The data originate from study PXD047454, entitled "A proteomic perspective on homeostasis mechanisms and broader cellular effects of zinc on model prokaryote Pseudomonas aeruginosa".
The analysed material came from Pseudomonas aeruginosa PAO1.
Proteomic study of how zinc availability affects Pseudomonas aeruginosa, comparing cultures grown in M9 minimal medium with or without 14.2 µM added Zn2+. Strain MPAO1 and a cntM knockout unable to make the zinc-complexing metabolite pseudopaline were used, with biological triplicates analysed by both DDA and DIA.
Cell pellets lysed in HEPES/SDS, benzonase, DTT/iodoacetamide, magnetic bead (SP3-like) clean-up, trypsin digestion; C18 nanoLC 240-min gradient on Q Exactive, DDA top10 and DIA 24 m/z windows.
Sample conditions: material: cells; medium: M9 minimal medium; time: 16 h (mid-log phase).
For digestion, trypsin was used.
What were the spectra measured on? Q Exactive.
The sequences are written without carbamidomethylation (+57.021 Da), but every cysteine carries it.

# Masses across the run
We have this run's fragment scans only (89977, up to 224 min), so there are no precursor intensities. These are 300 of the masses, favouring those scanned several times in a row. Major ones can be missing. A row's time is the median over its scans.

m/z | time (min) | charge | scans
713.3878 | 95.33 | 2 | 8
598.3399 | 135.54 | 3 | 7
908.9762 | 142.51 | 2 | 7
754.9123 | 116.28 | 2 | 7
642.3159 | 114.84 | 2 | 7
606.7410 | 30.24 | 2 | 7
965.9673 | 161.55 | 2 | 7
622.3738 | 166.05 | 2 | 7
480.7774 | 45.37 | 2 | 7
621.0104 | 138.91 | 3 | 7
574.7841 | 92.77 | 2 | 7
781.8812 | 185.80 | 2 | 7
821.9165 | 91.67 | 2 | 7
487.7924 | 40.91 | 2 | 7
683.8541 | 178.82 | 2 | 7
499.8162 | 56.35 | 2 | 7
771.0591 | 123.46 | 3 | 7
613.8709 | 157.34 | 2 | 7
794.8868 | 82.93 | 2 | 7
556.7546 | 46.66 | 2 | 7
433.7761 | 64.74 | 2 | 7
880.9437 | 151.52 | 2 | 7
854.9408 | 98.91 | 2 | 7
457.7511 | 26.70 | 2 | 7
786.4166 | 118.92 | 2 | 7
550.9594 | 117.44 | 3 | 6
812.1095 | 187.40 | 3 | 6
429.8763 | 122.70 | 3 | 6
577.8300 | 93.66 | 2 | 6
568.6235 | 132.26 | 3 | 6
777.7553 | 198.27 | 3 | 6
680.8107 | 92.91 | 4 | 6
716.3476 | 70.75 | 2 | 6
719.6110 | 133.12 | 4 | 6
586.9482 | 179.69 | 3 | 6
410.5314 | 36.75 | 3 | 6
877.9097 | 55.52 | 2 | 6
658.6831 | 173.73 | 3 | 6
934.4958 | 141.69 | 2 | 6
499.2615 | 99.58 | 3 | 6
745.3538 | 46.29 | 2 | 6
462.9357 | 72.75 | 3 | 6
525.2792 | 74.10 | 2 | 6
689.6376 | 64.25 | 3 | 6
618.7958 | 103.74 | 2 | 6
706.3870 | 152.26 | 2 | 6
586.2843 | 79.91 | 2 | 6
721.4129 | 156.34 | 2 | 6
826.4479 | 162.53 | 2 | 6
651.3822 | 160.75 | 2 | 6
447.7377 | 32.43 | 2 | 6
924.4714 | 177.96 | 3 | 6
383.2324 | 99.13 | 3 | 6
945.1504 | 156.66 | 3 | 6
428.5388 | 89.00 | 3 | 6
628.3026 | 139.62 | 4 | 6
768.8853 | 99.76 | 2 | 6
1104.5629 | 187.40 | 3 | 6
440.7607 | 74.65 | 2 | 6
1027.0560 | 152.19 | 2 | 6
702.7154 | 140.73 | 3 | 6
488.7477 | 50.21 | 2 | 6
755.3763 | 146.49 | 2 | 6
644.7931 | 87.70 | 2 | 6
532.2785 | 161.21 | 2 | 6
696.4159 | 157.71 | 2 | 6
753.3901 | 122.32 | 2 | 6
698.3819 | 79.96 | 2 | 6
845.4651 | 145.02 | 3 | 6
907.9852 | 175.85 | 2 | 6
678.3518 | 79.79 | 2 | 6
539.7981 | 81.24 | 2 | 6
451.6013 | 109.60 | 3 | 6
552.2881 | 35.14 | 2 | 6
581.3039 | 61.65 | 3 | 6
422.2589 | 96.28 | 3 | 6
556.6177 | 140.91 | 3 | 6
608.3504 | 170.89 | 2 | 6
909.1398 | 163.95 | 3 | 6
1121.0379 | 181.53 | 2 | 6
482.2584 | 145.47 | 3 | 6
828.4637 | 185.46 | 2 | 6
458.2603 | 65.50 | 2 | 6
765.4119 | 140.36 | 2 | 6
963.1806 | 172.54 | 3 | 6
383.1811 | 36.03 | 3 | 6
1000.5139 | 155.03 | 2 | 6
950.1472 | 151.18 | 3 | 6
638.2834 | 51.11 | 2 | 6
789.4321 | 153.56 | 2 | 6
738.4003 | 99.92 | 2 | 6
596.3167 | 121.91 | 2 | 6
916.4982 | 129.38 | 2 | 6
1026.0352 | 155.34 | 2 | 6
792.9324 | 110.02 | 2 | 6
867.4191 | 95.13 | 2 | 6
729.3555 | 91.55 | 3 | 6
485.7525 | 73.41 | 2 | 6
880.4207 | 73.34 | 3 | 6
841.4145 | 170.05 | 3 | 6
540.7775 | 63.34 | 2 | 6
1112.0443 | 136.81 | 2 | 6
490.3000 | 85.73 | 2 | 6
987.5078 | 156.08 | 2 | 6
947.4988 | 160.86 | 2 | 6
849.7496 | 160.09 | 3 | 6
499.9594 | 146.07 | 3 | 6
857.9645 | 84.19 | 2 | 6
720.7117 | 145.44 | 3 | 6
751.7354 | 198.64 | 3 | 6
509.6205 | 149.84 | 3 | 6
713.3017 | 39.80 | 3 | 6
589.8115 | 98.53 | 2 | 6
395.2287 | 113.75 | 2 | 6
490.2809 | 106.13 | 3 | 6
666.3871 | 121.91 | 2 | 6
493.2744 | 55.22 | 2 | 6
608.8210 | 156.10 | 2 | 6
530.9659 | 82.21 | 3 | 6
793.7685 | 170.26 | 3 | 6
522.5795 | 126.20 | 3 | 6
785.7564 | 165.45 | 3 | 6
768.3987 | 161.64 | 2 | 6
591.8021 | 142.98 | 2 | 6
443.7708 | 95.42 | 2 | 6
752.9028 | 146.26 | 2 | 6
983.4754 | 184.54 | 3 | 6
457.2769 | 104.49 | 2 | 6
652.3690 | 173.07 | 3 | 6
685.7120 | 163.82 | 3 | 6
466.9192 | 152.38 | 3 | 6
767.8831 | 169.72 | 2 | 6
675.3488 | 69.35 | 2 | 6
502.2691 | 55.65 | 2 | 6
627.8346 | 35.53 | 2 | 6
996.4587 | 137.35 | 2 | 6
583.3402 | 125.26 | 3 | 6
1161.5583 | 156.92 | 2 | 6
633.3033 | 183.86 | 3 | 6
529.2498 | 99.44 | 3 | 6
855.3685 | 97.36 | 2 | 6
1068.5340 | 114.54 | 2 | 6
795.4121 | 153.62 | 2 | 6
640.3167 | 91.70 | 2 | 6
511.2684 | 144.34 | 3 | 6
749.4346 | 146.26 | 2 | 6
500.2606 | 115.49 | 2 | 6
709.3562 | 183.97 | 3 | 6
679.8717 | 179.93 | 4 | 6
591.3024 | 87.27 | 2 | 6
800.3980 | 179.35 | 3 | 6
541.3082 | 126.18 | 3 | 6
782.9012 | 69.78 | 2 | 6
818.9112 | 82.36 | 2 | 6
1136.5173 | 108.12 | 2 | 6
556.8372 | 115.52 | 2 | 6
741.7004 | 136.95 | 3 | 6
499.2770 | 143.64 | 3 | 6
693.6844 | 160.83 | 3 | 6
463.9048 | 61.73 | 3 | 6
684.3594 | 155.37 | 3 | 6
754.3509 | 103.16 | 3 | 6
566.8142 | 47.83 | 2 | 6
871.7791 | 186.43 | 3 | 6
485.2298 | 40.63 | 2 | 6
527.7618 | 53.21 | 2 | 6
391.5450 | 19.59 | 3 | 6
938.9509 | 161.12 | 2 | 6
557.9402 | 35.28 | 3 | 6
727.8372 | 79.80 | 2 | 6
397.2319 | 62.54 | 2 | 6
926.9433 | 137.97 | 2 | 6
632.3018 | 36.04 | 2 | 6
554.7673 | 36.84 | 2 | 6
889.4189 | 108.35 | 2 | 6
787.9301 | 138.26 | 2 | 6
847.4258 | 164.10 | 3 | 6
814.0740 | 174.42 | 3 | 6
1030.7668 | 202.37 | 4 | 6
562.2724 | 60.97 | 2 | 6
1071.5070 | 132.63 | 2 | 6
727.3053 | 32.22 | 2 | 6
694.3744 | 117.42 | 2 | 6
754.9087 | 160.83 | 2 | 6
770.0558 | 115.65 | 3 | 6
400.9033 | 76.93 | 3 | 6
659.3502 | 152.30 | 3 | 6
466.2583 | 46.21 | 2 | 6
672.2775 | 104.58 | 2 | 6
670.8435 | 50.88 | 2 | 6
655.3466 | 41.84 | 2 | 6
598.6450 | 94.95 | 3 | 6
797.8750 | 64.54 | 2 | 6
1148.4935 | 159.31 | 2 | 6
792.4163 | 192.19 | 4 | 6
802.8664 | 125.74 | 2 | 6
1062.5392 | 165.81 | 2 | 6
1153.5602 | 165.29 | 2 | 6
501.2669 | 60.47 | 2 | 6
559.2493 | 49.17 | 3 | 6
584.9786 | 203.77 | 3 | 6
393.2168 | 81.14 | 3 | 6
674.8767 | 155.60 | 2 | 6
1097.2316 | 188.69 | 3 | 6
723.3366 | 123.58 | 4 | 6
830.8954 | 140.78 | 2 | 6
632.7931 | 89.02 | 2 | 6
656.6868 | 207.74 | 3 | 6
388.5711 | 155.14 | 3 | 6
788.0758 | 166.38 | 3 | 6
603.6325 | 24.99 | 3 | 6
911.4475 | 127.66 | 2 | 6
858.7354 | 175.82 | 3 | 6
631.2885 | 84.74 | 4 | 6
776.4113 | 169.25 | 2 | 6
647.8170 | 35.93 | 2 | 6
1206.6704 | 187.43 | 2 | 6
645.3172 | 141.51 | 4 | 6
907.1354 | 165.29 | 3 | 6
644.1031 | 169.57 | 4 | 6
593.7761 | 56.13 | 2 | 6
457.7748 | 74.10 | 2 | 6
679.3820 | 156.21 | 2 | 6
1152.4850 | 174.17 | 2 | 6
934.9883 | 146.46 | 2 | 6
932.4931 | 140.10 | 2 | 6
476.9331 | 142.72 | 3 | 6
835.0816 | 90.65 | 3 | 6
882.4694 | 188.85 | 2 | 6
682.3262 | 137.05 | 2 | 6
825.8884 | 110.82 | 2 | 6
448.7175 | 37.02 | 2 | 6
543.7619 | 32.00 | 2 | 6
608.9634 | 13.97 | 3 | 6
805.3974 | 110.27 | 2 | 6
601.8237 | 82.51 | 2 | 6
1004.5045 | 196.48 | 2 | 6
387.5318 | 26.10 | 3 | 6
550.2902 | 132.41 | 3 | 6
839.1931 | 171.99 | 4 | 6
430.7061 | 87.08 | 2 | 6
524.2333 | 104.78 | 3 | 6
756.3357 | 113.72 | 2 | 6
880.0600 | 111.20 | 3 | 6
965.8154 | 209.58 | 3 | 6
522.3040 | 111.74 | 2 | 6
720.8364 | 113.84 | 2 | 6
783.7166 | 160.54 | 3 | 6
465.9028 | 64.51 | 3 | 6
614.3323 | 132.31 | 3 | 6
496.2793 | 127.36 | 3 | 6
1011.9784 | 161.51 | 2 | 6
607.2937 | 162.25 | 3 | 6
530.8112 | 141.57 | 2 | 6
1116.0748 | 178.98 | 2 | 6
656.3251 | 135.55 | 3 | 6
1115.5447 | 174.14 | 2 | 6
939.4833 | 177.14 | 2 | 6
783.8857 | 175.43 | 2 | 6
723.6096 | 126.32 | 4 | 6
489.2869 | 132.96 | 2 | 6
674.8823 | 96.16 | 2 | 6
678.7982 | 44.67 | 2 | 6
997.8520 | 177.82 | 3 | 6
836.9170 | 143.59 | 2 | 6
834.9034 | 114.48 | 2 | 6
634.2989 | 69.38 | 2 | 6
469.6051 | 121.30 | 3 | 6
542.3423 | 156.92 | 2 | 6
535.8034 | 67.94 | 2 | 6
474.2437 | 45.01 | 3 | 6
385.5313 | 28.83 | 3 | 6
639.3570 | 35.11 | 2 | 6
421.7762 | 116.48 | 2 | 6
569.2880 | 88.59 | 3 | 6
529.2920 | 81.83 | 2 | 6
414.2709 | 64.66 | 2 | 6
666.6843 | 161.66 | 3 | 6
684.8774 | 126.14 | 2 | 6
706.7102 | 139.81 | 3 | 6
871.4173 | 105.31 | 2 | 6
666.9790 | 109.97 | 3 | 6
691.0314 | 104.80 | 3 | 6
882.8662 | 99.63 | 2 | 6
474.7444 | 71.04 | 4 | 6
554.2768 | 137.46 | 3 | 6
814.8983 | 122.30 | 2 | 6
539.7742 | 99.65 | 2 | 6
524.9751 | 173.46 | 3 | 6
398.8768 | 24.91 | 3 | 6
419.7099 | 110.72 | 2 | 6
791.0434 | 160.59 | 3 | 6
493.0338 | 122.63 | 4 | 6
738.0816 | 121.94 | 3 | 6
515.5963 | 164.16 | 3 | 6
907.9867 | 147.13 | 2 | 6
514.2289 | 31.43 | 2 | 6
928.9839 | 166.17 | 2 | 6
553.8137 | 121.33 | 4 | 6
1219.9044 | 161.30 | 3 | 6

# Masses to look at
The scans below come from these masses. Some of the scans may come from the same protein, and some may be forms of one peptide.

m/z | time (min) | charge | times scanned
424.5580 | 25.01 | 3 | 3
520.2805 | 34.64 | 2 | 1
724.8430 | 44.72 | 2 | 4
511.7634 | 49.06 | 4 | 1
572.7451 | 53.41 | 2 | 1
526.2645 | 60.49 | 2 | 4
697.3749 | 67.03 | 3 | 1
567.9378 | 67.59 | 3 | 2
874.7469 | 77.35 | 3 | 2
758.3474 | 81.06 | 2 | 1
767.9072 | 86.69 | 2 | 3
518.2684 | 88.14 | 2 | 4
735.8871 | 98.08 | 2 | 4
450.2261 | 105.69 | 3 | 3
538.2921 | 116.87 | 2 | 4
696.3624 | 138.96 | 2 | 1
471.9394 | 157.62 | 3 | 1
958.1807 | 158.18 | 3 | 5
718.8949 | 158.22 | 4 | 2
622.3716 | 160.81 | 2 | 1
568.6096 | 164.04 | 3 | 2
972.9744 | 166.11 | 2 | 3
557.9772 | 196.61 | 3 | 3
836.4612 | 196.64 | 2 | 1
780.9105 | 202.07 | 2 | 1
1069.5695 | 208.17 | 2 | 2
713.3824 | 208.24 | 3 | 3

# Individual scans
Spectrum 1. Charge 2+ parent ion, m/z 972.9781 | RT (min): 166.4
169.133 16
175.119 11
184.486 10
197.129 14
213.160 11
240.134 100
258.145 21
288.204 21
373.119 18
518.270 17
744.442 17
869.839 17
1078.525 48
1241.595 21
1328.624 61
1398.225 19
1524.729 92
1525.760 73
Peak annotations:
  169.133 internal PV-CO
  197.129 internal PV
  240.134 b3-H2O
  258.145 b3
  518.270 b5
  1078.525 y10
  1241.595 y11
  1328.624 y12
  1524.729 y14
Match: GTVYPVSYTMTNLAGGWK
Confidence: 0.90
Lower-ranked matches: -
Source protein: Toluene tolerance protein (PA4453, Q9HVW4)

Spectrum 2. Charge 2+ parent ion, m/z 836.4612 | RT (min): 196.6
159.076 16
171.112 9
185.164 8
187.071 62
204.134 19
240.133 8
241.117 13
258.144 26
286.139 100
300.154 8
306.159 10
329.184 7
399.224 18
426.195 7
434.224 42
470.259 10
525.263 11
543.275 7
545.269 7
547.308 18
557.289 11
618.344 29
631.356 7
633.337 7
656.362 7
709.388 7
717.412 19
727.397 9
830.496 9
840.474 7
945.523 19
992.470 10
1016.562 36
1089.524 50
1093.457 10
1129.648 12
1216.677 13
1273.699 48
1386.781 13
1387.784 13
Peak annotations:
  159.076 a2
  171.112 internal AV
  187.071 b2
  204.134 y2
  258.144 a3
  286.139 b3
  300.154 internal LAD
  329.184 internal GSLA
  399.224 b4
  434.224 y4
  525.263 b6-H2O
  543.275 b6
  547.308 y5
  618.344 y6
  656.362 b7
  709.388 b8-H2O
  717.412 y7
  727.397 b8
  830.496 y8
  945.523 y9
  1016.562 y10
  1129.648 y11
  1216.677 y12
  1273.699 y13
  1386.781 y14
  1387.784 y14 13C
Match: DAVIGSLADIVAITEGK
Confidence: 0.99
Lower-ranked matches: -
Source protein: Carbamate kinase (arcC, P13982)

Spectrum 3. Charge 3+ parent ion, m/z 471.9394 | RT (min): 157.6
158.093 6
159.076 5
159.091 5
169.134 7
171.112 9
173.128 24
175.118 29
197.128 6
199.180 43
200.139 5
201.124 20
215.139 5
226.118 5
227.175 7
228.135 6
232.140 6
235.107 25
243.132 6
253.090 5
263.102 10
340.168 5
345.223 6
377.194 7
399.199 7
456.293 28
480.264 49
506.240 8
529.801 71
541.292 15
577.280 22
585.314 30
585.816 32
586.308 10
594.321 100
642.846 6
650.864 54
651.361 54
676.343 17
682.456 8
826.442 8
Peak annotations:
  158.093 y1-NH3
  175.118 y1
  199.180 a2
  215.139 internal LE-CO
  227.175 b2
  232.140 y2
  243.132 internal LE
  480.264 y9 2+
  529.801 y10 2+
  585.314 y11-H2O 2+
  585.816 y11-NH3 2+
  594.321 y11 2+
  650.864 y12 2+
  651.361 y12 2+ 13C
Match: LLEVNRAMIAAGR
Confidence: 0.99
Lower-ranked matches: -
Source protein: TolC family protein (DY940_31685, A0ABD7JUQ7)
Likely also present: QLDIAPVVAEAMR (3+, m/z 471.59): y3 377.194, y4 506.240, y5 577.280, y6 676.343

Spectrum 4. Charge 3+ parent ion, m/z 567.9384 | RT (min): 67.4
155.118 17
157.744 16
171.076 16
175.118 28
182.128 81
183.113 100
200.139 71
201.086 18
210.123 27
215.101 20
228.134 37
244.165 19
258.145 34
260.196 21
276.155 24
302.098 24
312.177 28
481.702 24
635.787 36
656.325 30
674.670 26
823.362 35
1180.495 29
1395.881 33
Peak annotations: none made
Match: none found

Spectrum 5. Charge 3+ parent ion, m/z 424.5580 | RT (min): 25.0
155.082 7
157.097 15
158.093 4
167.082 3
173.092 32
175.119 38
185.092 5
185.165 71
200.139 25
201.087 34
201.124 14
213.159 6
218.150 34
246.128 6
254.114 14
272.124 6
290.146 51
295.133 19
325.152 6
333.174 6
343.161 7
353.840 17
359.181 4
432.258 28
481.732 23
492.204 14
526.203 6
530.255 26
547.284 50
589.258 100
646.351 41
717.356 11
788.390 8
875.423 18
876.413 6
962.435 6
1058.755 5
Peak annotations:
  157.097 internal PS-CO
  158.093 y1-NH3
  167.082 internal PS-H2O
  175.119 y1
  185.092 internal PS
  185.165 a2
  200.139 internal AK
  213.159 b2
  254.114 internal PSS-H2O
  272.124 internal PSS
  290.146 y2
  295.133 y5 2+
  343.161 internal PSSA
  353.840 y10 3+
  359.181 y6 2+
  481.732 y9 2+
  492.204 y4
  530.255 y10 2+
  589.258 y5
  717.356 y6
  788.390 y7
  875.423 y8
Match: VLPSSAKPSDDR
Confidence: 0.99
Lower-ranked matches: -
Source protein: Toluene tolerance protein (PA4453, Q9HVW4)

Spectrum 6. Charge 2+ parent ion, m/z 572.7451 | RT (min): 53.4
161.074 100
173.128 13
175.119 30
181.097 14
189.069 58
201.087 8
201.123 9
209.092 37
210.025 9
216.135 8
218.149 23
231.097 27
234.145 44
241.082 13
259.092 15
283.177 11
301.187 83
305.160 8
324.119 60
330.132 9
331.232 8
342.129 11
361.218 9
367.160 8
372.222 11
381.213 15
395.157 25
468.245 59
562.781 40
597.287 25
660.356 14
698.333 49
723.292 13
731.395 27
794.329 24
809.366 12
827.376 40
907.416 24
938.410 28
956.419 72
Peak annotations:
  161.074 a2
  189.069 b2
  216.135 y2-H2O
  231.097 internal ET
  234.145 y2
  241.082 internal EE-H2O
  259.092 internal EE
  381.213 y3
  468.245 y4
  597.287 y5
  698.333 y6
  809.366 y7-H2O
  827.376 y7
  938.410 y8-H2O
  956.419 y8
Match: GMEETESFSK
Confidence: 0.99
Lower-ranked matches: -
Source protein: Probable MFS dicarboxylate transporter (PA5530, Q9HT43)

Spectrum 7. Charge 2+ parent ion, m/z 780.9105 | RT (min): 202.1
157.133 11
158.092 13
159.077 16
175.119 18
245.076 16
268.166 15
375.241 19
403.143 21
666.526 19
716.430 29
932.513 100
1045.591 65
Peak annotations:
  158.092 y1-NH3
  159.077 b2
  175.119 y1
  245.076 internal ED
  375.241 y3
  403.143 b4
  716.430 y6
  932.513 y8
  1045.591 y9
Match: SAEDLITDLLDISR
Confidence: 0.99
Lower-ranked matches: -
Source protein: histidine kinase (PA3271, Q9HYX0)

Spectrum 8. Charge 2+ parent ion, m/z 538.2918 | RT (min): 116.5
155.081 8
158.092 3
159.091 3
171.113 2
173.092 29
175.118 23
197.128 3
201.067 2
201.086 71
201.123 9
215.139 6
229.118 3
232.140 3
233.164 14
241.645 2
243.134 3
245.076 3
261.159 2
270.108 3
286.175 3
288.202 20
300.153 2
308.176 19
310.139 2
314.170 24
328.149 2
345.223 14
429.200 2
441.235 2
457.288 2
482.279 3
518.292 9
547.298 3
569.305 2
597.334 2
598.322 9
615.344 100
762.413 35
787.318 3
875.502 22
Peak annotations:
  158.092 y1-NH3
  173.092 a2
  175.118 y1
  201.086 b2
  215.139 internal EL-CO
  233.164 internal LF-CO
  243.134 internal EL
  261.159 internal LF
  286.175 a3
  288.202 y2
  308.176 y5 2+
  310.139 internal PTE-H2O
  314.170 b3
  328.149 internal PTE
  441.235 internal PTEI
  518.292 y4
  597.334 y5-H2O
  598.322 y5-NH3
  615.344 y5
  762.413 y6
  875.502 y7
Match: AELFPTEIR
Confidence: 0.99
Lower-ranked matches: -
Source protein: Probable MFS dicarboxylate transporter (PA5530, Q9HT43)

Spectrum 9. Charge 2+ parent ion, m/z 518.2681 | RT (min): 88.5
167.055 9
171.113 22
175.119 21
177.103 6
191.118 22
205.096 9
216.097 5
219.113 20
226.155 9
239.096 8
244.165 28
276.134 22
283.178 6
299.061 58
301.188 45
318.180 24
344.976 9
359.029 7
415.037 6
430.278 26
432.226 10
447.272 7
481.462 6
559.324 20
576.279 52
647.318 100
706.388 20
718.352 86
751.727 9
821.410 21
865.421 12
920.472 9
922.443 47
Peak annotations:
  171.113 b2
  177.103 internal GF-CO
  191.118 internal FA-CO
  205.096 internal GF
  216.097 internal AGS
  219.113 internal FA
  226.155 y2-H2O
  244.165 y2
  276.134 internal GFA
  283.178 y3-H2O
  301.188 y3
  318.180 b3
  432.226 y4
  576.279 y6
  647.318 y7
  718.352 y8
  865.421 y9
  922.443 y10
Match: LGFAAGSMGPK
Confidence: 0.99
Lower-ranked matches: -
Source protein: Carbamate kinase (arcC, P13982)

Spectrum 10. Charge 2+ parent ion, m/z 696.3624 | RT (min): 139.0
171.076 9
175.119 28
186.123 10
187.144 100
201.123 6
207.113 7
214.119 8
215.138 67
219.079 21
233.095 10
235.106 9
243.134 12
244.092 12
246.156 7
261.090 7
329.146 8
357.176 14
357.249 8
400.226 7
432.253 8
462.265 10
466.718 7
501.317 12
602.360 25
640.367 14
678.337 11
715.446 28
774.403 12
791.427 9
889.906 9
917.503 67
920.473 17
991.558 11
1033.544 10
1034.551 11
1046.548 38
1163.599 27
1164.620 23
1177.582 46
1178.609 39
Peak annotations:
  175.119 y1
  187.144 a2
  215.138 b2
  233.095 internal ME-CO
  246.156 y2
  261.090 internal ME
  501.317 y5
  602.360 y6
  715.446 y7
  917.503 y9
  1046.548 y10
  1177.582 y11
Match: TLMESDLTALAAR
Confidence: 0.99
Lower-ranked matches: -
Source protein: CinA C-terminal domain-containing protein (PA3618, Q9HY10)
Likely also present: QDILEITDLSSR (2+, m/z 695.36): b2 244.092, b3 357.176, y4 462.265, y6 678.337, y7 791.427, y8 920.473, y9 1033.544

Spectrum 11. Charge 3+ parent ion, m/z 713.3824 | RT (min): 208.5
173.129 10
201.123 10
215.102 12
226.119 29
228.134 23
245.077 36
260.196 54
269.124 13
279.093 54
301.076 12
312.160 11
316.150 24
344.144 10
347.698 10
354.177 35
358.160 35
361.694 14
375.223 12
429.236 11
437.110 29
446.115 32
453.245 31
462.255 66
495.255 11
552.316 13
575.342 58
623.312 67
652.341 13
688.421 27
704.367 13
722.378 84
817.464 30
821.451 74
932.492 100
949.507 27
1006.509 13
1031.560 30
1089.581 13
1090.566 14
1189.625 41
Peak annotations:
  173.129 internal TV-CO
  201.123 internal TV
  215.102 internal VD
  226.119 internal PQ
  228.134 internal QV
  245.077 internal DE
  260.196 y2
  316.150 internal TVD
  344.144 internal VDE
  354.177 internal PQQ
  358.160 internal DEL
  375.223 y3
  429.236 internal LLSD
  453.245 internal PQQV
  462.255 y4
  495.255 b5
  552.316 internal PQQVV
  575.342 y5
  623.312 b6
  688.421 y6
  704.367 b7-H2O
  722.378 b7
  817.464 y7
  821.451 b8
  932.492 y8
  949.507 b9
  1031.560 y9
  1189.625 y11
Match: APTPQQVVQGTVDELLSDIK
Confidence: 0.99
Lower-ranked matches: -
Source protein: Toluene tolerance protein (PA4453, Q9HVW4)

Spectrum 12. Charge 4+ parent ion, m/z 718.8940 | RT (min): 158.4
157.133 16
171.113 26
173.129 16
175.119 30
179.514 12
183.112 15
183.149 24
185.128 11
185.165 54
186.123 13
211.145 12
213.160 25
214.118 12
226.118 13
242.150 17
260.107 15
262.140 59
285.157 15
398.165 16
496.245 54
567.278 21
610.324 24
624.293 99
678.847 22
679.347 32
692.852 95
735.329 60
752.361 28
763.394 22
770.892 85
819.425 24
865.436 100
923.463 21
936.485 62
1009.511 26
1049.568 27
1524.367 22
Peak annotations:
  157.133 internal IA-CO
  171.113 b2
  185.128 internal IA
  185.165 internal LV-CO
  213.160 internal LV
  226.118 internal PQ
  242.150 internal LQ
  262.140 y2
  285.157 internal QVG
  398.165 internal PGNE
  496.245 y4
  567.278 y5
  610.324 internal PGNELV
  624.293 y6
  735.329 y7-NH3
  752.361 y7
  763.394 b8-NH3
  865.436 y8
  936.485 y9
  1049.568 y10
Match: VAPGNELVIAHGNGPQVGLLALQGAAYDK
Confidence: 0.90
Lower-ranked matches: -
Source protein: Carbamate kinase (arcC, P13982)

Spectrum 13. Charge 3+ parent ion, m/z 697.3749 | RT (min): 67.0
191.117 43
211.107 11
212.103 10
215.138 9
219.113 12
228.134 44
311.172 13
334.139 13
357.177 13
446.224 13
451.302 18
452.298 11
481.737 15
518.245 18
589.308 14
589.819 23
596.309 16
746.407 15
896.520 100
Peak annotations:
  211.107 b2-NH3
  212.103 internal PN
  228.134 b2
  311.172 internal PNV
  357.177 b3
  446.224 y4
  451.302 internal PPKK
  746.407 y14 2+
  896.520 y8
Match: VQEIEPNVVADPPKKPDSK
Confidence: 0.90
Lower-ranked matches: -
Source protein: Transcriptional regulator SutA (sutA, A0A0H2ZJC1)

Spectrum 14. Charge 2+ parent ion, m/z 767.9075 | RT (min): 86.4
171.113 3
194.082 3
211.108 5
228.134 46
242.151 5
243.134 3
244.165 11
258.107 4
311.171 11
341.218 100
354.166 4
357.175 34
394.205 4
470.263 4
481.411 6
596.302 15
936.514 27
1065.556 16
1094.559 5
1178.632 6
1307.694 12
Compared with scan 13, the neutral mass is about 555.30 Da lighter. The peaks in common include scan 13's b2 and b3. Moved by the same mass: scan 13's y8 to 341.218 (y3 here).
Peak annotations:
  171.113 internal VA
  211.108 b2-NH3
  228.134 b2
  243.134 internal EI
  244.165 y2
  258.107 internal QE
  311.171 internal PNV
  341.218 y3
  357.175 b3
  470.263 b4
  596.302 internal PNVVAD
  936.514 y9
  1065.556 y10
  1178.632 y11
  1307.694 y12
Match: VQEIEPNVVADPPK
Confidence: 0.90
Lower-ranked matches: -
Source protein: Transcriptional regulator SutA (sutA, A0A0H2ZJC1)

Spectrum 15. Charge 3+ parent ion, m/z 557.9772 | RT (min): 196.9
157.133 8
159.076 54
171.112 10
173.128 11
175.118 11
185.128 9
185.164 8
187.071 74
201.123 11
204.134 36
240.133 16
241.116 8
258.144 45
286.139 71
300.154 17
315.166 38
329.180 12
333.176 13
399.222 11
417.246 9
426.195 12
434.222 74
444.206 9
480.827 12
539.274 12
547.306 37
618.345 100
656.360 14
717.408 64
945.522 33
Same neutral mass as scan 2, in a different charge state and at about the same time. The peaks in common include that scan's b4, b7, y2, y4, y5, y6, y7 and y9.
Peak annotations:
  157.133 internal LA-CO
  159.076 a2
  171.112 internal AV
  173.128 internal SL-CO
  185.128 internal LA
  187.071 b2
  201.123 internal SL
  204.134 y2
  258.144 a3
  286.139 b3
  300.154 internal LAD
  315.166 y3-H2O
  329.180 internal GSLA
  333.176 y3
  399.222 b4
  434.222 y4
  547.306 y5
  618.345 y6
  656.360 b7
  717.408 y7
  945.522 y9
Match: DAVIGSLADIVAITEGK
Confidence: 0.99
Lower-ranked matches: -
Source protein: Carbamate kinase (arcC, P13982)

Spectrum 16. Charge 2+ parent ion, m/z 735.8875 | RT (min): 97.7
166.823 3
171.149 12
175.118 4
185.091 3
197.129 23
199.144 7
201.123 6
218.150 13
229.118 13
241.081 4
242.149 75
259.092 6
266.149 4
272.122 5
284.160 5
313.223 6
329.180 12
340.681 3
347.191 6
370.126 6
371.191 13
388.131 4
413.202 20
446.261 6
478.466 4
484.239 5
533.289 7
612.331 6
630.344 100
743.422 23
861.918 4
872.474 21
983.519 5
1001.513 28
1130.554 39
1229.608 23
Peak annotations:
  171.149 internal VV-CO
  185.091 internal PS
  199.144 internal VV
  201.123 y2-NH3
  218.150 y2
  229.118 internal VE
  241.081 internal EE-H2O
  242.149 b3
  259.092 internal EE
  266.149 internal PSV-H2O
  284.160 internal PSV
  329.180 y3-H2O
  347.191 y3
  370.126 internal EEE-H2O
  388.131 internal EEE
  413.202 internal PSVE
  446.261 y4
  484.239 internal PSVEA
  533.289 y5
  612.331 y6-H2O
  630.344 y6
  743.422 y7
  872.474 y8
  1001.513 y9
  1130.554 y10
Match: AAVVEEELPSVEAK
Confidence: 0.99
Lower-ranked matches: -
Source protein: Transcriptional regulator SutA (sutA, A0A0H2ZJC1)

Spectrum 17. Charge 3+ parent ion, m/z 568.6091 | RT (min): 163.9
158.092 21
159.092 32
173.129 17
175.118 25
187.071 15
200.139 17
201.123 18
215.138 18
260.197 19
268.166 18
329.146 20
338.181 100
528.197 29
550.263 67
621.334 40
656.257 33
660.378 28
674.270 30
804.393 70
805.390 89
Peak annotations: none made
Match: not identified

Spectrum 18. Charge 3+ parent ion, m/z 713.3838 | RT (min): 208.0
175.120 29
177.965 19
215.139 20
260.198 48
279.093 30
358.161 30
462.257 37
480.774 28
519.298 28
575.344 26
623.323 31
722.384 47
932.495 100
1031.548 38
Same precursor as scan 11. Recurring here: scan 11's b7, y2, y4, y5 and y8.
Peak annotations:
  260.198 y2
  358.161 internal DEL
  462.257 y4
  575.344 y5
  722.384 b7
  932.495 y8
Match: APTPQQVVQGTVDELLSDIK
Confidence: 0.90
Lower-ranked matches: -
Source protein: Toluene tolerance protein (PA4453, Q9HVW4)

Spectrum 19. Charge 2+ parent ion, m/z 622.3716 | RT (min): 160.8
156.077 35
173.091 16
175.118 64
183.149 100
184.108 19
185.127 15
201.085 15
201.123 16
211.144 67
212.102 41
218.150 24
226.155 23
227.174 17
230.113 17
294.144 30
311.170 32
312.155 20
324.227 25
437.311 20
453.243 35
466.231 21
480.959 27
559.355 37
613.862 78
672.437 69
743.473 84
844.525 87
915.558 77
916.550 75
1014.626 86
Peak annotations:
  173.091 internal AT
  175.118 y1
  185.127 internal AL
  201.123 internal TV
  212.102 b2-H2O
  227.174 internal LL
  230.113 b2
  311.170 b3-H2O
  312.155 b3-NH3
  559.355 y5
  613.862 precursor-NH3 2+
  672.437 y6
  743.473 y7
  844.525 y8
  915.558 y9
  1014.626 y10
Match: QTVATALTGLLR
Confidence: 0.99
Lower-ranked matches: -
Source protein: CinA C-terminal domain-containing protein (PA3618, Q9HY10)

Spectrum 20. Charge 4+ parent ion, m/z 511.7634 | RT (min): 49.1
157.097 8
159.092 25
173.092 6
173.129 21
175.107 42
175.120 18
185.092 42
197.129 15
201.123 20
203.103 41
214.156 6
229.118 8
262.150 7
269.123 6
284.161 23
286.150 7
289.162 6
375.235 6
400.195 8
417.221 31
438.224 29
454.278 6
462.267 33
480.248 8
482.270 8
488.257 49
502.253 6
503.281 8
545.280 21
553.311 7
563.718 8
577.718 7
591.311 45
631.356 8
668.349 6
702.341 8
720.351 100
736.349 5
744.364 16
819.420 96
Peak annotations: none made
Match: none found
Part of the spectrum fits: TTVEESLSR (2+, m/z 511.26): y1 175.120, b2 203.103, y2 262.150, y3 375.235, y4 462.267, y5 591.311, y6 720.351, y7 819.420

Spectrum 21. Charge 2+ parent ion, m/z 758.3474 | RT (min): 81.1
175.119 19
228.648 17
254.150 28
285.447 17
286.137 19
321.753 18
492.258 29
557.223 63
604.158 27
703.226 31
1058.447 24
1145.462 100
Peak annotations:
  175.119 y1
  254.150 b3-H2O
  492.258 y4
  1058.447 y9
  1145.462 y10
Match: IGTVSCGYADGYPR
Confidence: 0.90
Lower-ranked matches: -
Source protein: Alanine racemase, biosynthetic (alr, Q9HUN4)

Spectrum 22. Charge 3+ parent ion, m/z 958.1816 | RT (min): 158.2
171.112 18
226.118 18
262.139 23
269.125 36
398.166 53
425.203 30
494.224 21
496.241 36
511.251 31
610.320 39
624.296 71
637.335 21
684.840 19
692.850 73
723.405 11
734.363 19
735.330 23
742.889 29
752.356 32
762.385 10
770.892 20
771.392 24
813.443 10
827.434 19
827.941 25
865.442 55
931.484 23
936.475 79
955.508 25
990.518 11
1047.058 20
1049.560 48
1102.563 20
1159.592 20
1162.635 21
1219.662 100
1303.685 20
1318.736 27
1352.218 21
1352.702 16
The same neutral mass as scan 12, in a different charge state and at about the same time. Shared peaks include that scan's b2, y2, y4, y6, y7, y8, y9 and y10.
Peak annotations:
  171.112 b2
  226.118 internal PQ
  262.139 y2
  269.125 internal PGN
  398.166 internal PGNE
  425.203 y3
  496.241 y4
  511.251 internal PGNEL
  610.320 internal PGNELV
  624.296 y6
  735.330 y7-NH3
  752.356 y7
  827.434 b17 2+
  827.941 b17 2+ 13C
  865.442 y8
  936.475 y9
  990.518 y20 2+
  1047.058 y21 2+
  1049.560 y10
  1162.635 y11
  1219.662 y12
  1318.736 y13
Match: VAPGNELVIAHGNGPQVGLLALQGAAYDK
Confidence: 0.99
Lower-ranked matches: -
Source protein: Carbamate kinase (arcC, P13982)

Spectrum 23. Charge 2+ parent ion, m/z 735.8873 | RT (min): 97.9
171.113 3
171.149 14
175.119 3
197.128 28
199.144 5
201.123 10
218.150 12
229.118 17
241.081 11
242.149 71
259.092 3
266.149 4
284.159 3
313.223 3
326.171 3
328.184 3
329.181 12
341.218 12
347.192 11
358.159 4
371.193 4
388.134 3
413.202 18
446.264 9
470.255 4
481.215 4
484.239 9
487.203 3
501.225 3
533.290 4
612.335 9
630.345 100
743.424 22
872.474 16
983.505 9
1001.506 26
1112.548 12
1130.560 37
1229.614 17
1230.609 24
The same precursor as scan 16 and at about the same time. The peaks in common include that scan's y3, y4, y5, y6, y7, y8, y9 and y10.
Peak annotations:
  171.113 internal AV
  171.149 internal VV-CO
  199.144 internal VV
  201.123 y2-NH3
  218.150 y2
  229.118 internal VE
  241.081 internal EE-H2O
  242.149 b3
  259.092 internal EE
  266.149 internal PSV-H2O
  284.159 internal PSV
  313.223 a4
  328.184 internal VVE
  329.181 y3-H2O
  341.218 b4
  347.192 y3
  358.159 internal VEE
  388.134 internal EEE
  413.202 internal PSVE
  446.264 y4
  470.255 b5
  484.239 internal PSVEA
  487.203 internal VEEE
  533.290 y5
  612.335 y6-H2O
  630.345 y6
  743.424 y7
  872.474 y8
  983.505 y9-H2O
  1001.506 y9
  1112.548 y10-H2O
  1130.560 y10
  1229.614 y11
  1230.609 y11 13C
Match: AAVVEEELPSVEAK
Confidence: 0.99
Lower-ranked matches: -
Source protein: Transcriptional regulator SutA (sutA, A0A0H2ZJC1)

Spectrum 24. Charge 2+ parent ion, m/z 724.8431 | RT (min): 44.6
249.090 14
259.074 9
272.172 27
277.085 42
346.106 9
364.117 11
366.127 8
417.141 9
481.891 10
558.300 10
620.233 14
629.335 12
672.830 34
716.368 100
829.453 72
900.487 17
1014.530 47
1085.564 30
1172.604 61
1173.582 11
Peak annotations:
  249.090 a2
  259.074 b2-H2O
  272.172 y2
  277.085 b2
  346.106 b3-H2O
  364.117 b3
  417.141 b4-H2O
  558.300 y5
  620.233 b6
  629.335 y6
  716.368 y7
  829.453 y8
  900.487 y9
  1014.530 y10
  1085.564 y11
  1172.604 y12
Match: M[+15.9949]ESANAISASAQPR
Confidence: 0.99
Lower-ranked matches: -
Source protein: Probable MFS dicarboxylate transporter (PA5530, Q9HT43)

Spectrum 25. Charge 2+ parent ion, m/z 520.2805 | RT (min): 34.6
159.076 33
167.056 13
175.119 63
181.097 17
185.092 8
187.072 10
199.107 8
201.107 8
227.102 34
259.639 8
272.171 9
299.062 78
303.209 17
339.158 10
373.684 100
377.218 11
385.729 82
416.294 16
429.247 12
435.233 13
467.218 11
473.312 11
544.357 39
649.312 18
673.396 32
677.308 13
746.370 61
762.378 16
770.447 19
Peak annotations:
  175.119 y1
  303.209 y2
  377.218 y6-NH3 2+
  385.729 y6 2+
  416.294 y3
  429.247 y7 2+
  544.357 y4
  673.396 y5
  770.447 y6
Match: [-17.0265]-QASPEQIKR
Confidence: 0.99
Lower-ranked matches: -
Source protein: Toluene tolerance protein (PA4453, Q9HVW4)

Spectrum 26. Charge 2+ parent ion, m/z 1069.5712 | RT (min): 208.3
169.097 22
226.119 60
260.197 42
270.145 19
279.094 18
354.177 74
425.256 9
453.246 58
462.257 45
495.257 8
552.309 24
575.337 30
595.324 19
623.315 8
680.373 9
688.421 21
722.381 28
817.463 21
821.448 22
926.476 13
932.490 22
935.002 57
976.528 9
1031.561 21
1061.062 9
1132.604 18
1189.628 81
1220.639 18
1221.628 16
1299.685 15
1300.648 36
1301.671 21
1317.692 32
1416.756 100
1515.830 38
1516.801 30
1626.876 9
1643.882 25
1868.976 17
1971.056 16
Same neutral mass as scan 18, in a different charge state and at about the same time. Shared peaks include scan 18's b7, y2, y4, y5 and y8.
Peak annotations:
  169.097 b2
  226.119 internal PQ
  260.197 y2
  270.145 b3
  354.177 internal PQQ
  453.246 internal PQQV
  462.257 y4
  495.257 b5
  552.309 internal PQQVV
  575.337 y5
  595.324 y11 2+
  623.315 b6
  680.373 internal PQQVVQ
  688.421 y6
  722.381 b7
  817.463 y7
  821.448 b8
  926.476 y17-NH3 2+
  932.490 y8
  935.002 y17 2+
  976.528 y18-H2O 2+
  1031.561 y9
  1061.062 precursor-NH3 2+
  1132.604 y10
  1189.628 y11
  1299.685 y12-H2O
  1300.648 y12-NH3
  1317.692 y12
  1416.756 y13
  1515.830 y14
  1626.876 y15-NH3
  1643.882 y15
  1868.976 y17
Match: APTPQQVVQGTVDELLSDIK
Confidence: 0.99
Lower-ranked matches: -
Source protein: Toluene tolerance protein (PA4453, Q9HVW4)

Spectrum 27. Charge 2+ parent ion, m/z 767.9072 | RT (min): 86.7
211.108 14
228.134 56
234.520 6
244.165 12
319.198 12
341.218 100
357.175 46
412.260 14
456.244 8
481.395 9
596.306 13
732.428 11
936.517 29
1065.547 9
Same precursor as scan 14 and at about the same time. The peaks in common include that scan's b2, b3, y2, y3, y9 and y10.
Peak annotations:
  211.108 b2-NH3
  228.134 b2
  244.165 y2
  341.218 y3
  357.175 b3
  456.244 y4
  596.306 internal PNVVAD
  936.517 y9
  1065.547 y10
Match: VQEIEPNVVADPPK
Confidence: 0.99
Lower-ranked matches: -
Source protein: Transcriptional regulator SutA (sutA, A0A0H2ZJC1)

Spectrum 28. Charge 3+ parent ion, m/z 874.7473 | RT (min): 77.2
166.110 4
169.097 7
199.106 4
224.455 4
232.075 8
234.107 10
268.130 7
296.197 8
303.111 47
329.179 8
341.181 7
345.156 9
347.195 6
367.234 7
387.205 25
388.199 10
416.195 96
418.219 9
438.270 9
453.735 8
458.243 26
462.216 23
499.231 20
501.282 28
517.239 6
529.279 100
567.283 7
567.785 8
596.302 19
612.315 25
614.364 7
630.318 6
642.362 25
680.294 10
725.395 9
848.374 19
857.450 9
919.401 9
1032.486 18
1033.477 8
Peak annotations: none made
Match: no reliable match

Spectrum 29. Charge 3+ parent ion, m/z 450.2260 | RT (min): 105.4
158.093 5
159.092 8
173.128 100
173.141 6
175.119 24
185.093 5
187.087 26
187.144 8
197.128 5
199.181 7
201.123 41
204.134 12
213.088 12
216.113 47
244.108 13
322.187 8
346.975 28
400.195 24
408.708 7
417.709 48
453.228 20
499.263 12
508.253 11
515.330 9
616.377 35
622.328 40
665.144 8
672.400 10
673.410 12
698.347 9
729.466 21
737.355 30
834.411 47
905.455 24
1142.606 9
Peak annotations:
  158.093 y1-NH3
  159.092 Imm-W
  173.128 internal SI-CO
  175.119 y1
  185.093 internal PD-CO
  201.123 internal SI
  213.088 internal PD
  216.113 a2
  244.108 b2
  322.187 y2
  408.708 y7-H2O 2+
  417.709 y7 2+
  453.228 y8 2+
  622.328 y5
  737.355 y6
  834.411 y7
  905.455 y8
Match: GWSIAPDGDKFR
Confidence: 0.99
Lower-ranked matches: -
Source protein: Carbamate kinase (arcC, P13982)

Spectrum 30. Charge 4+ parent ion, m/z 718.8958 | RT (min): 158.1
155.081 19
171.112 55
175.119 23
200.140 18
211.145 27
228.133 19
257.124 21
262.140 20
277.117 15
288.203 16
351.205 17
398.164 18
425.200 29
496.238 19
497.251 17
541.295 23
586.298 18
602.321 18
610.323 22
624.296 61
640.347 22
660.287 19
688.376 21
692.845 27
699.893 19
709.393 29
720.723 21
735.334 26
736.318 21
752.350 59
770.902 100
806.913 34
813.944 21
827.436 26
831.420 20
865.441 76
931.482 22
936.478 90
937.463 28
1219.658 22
The same precursor as scan 12 and at about the same time. Recurring here: that scan's b2, y2, y4, y6, y7, y8 and y9.
Peak annotations:
  155.081 internal PG
  171.112 b2
  200.140 internal QV-CO
  228.133 internal QV
  257.124 internal QGA
  262.140 y2
  398.164 internal PGNE
  425.200 y3
  496.238 y4
  624.296 y6
  735.334 y7-NH3
  752.350 y7
  827.436 b17 2+
  865.441 y8
  936.478 y9
  1219.658 y12
Match: VAPGNELVIAHGNGPQVGLLALQGAAYDK
Confidence: 0.90
Lower-ranked matches: -
Source protein: Carbamate kinase (arcC, P13982)

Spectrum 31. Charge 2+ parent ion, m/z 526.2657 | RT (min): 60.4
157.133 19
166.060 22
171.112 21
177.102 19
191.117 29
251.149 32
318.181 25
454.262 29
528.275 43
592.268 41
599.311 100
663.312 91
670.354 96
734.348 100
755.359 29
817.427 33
Compared with scan 9, this peptide measures about 16.00 Da heavier. Shared peaks include that scan's b2 and b3. Moved by the same mass: that scan's y6 to 592.268, y7 to 663.312, y8 to 734.348.
Peak annotations:
  171.112 b2
  318.181 b3
  528.275 y6-CH4SO
  592.268 y6
  599.311 y7-CH4SO
  663.312 y7
  670.354 y8-CH4SO
  734.348 y8
Match: LGFAAGSM[+15.9949]GPK
Confidence: 0.90
Lower-ranked matches: -
Source protein: Carbamate kinase (arcC, P13982)

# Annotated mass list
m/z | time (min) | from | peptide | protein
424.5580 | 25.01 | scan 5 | VLPSSAKPSDDR | Toluene tolerance protein (Q9HVW4)
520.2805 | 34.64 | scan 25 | [-17.0265]-QASPEQIKR | Toluene tolerance protein (Q9HVW4)
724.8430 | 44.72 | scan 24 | M[+15.9949]ESANAISASAQPR | Probable MFS dicarboxylate transporter (Q9HT43)
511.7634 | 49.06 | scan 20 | unknown | -
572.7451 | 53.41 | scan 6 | GMEETESFSK | Probable MFS dicarboxylate transporter (Q9HT43)
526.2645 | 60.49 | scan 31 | LGFAAGSM[+15.9949]GPK | arcC
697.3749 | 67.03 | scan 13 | VQEIEPNVVADPPKKPDSK | sutA
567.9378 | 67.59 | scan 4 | unknown | -
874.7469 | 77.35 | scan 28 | unknown | -
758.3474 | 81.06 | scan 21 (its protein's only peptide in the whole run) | IGTVSCGYADGYPR | alr (rests on one peptide)
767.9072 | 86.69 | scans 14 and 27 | VQEIEPNVVADPPK | sutA
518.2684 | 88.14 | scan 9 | LGFAAGSMGPK | arcC
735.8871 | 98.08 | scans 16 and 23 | AAVVEEELPSVEAK | sutA
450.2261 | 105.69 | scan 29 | GWSIAPDGDKFR | arcC
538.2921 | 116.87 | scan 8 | AELFPTEIR | Probable MFS dicarboxylate transporter (Q9HT43)
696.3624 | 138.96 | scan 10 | TLMESDLTALAAR | CinA C-terminal domain-containing protein (Q9HY10)
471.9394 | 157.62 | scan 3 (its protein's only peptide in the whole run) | LLEVNRAMIAAGR | TolC family protein (A0ABD7JUQ7) (rests on one peptide)
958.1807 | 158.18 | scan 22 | VAPGNELVIAHGNGPQVGLLALQGAAYDK | arcC
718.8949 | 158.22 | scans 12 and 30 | VAPGNELVIAHGNGPQVGLLALQGAAYDK | arcC
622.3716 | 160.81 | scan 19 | QTVATALTGLLR | CinA C-terminal domain-containing protein (Q9HY10)
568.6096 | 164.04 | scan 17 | unknown | -
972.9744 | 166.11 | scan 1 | GTVYPVSYTMTNLAGGWK | Toluene tolerance protein (Q9HVW4)
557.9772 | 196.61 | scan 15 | DAVIGSLADIVAITEGK | arcC
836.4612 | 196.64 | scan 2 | DAVIGSLADIVAITEGK | arcC
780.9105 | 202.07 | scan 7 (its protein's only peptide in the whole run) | SAEDLITDLLDISR | histidine kinase (Q9HYX0) (rests on one peptide)
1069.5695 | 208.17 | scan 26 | APTPQQVVQGTVDELLSDIK | Toluene tolerance protein (Q9HVW4)
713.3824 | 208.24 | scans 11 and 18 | APTPQQVVQGTVDELLSDIK | Toluene tolerance protein (Q9HVW4)

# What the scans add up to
- Scans 1, 5, 11, 18, 25 and 26: 4 peptides of Toluene tolerance protein (PA4453, Q9HVW4). These scans cover residues 23-42, 84-92, 119-130 and 142-159 of its 215 residues.
- Scans 2, 9, 12, 15, 22, 29, 30 and 31: 4 peptides of Carbamate kinase (arcC, P13982). These scans cover residues 38-66, 141-152, 255-265 and 279-295 of its 310 residues.
- Scans 6, 8 and 24: 3 peptides of Probable MFS dicarboxylate transporter (PA5530, Q9HT43). These scans cover residues 1-14, 216-225 and 362-370 of its 435 residues.
- Scans 10 and 19: 2 peptides of CinA C-terminal domain-containing protein (PA3618, Q9HY10). These scans cover residues 2-14 and 149-160 of its 168 residues.
- Scans 13, 14, 16, 23 and 27: 3 peptides of Transcriptional regulator SutA (sutA, A0A0H2ZJC1). These scans cover residues 47-60 and 81-99 of its 105 residues.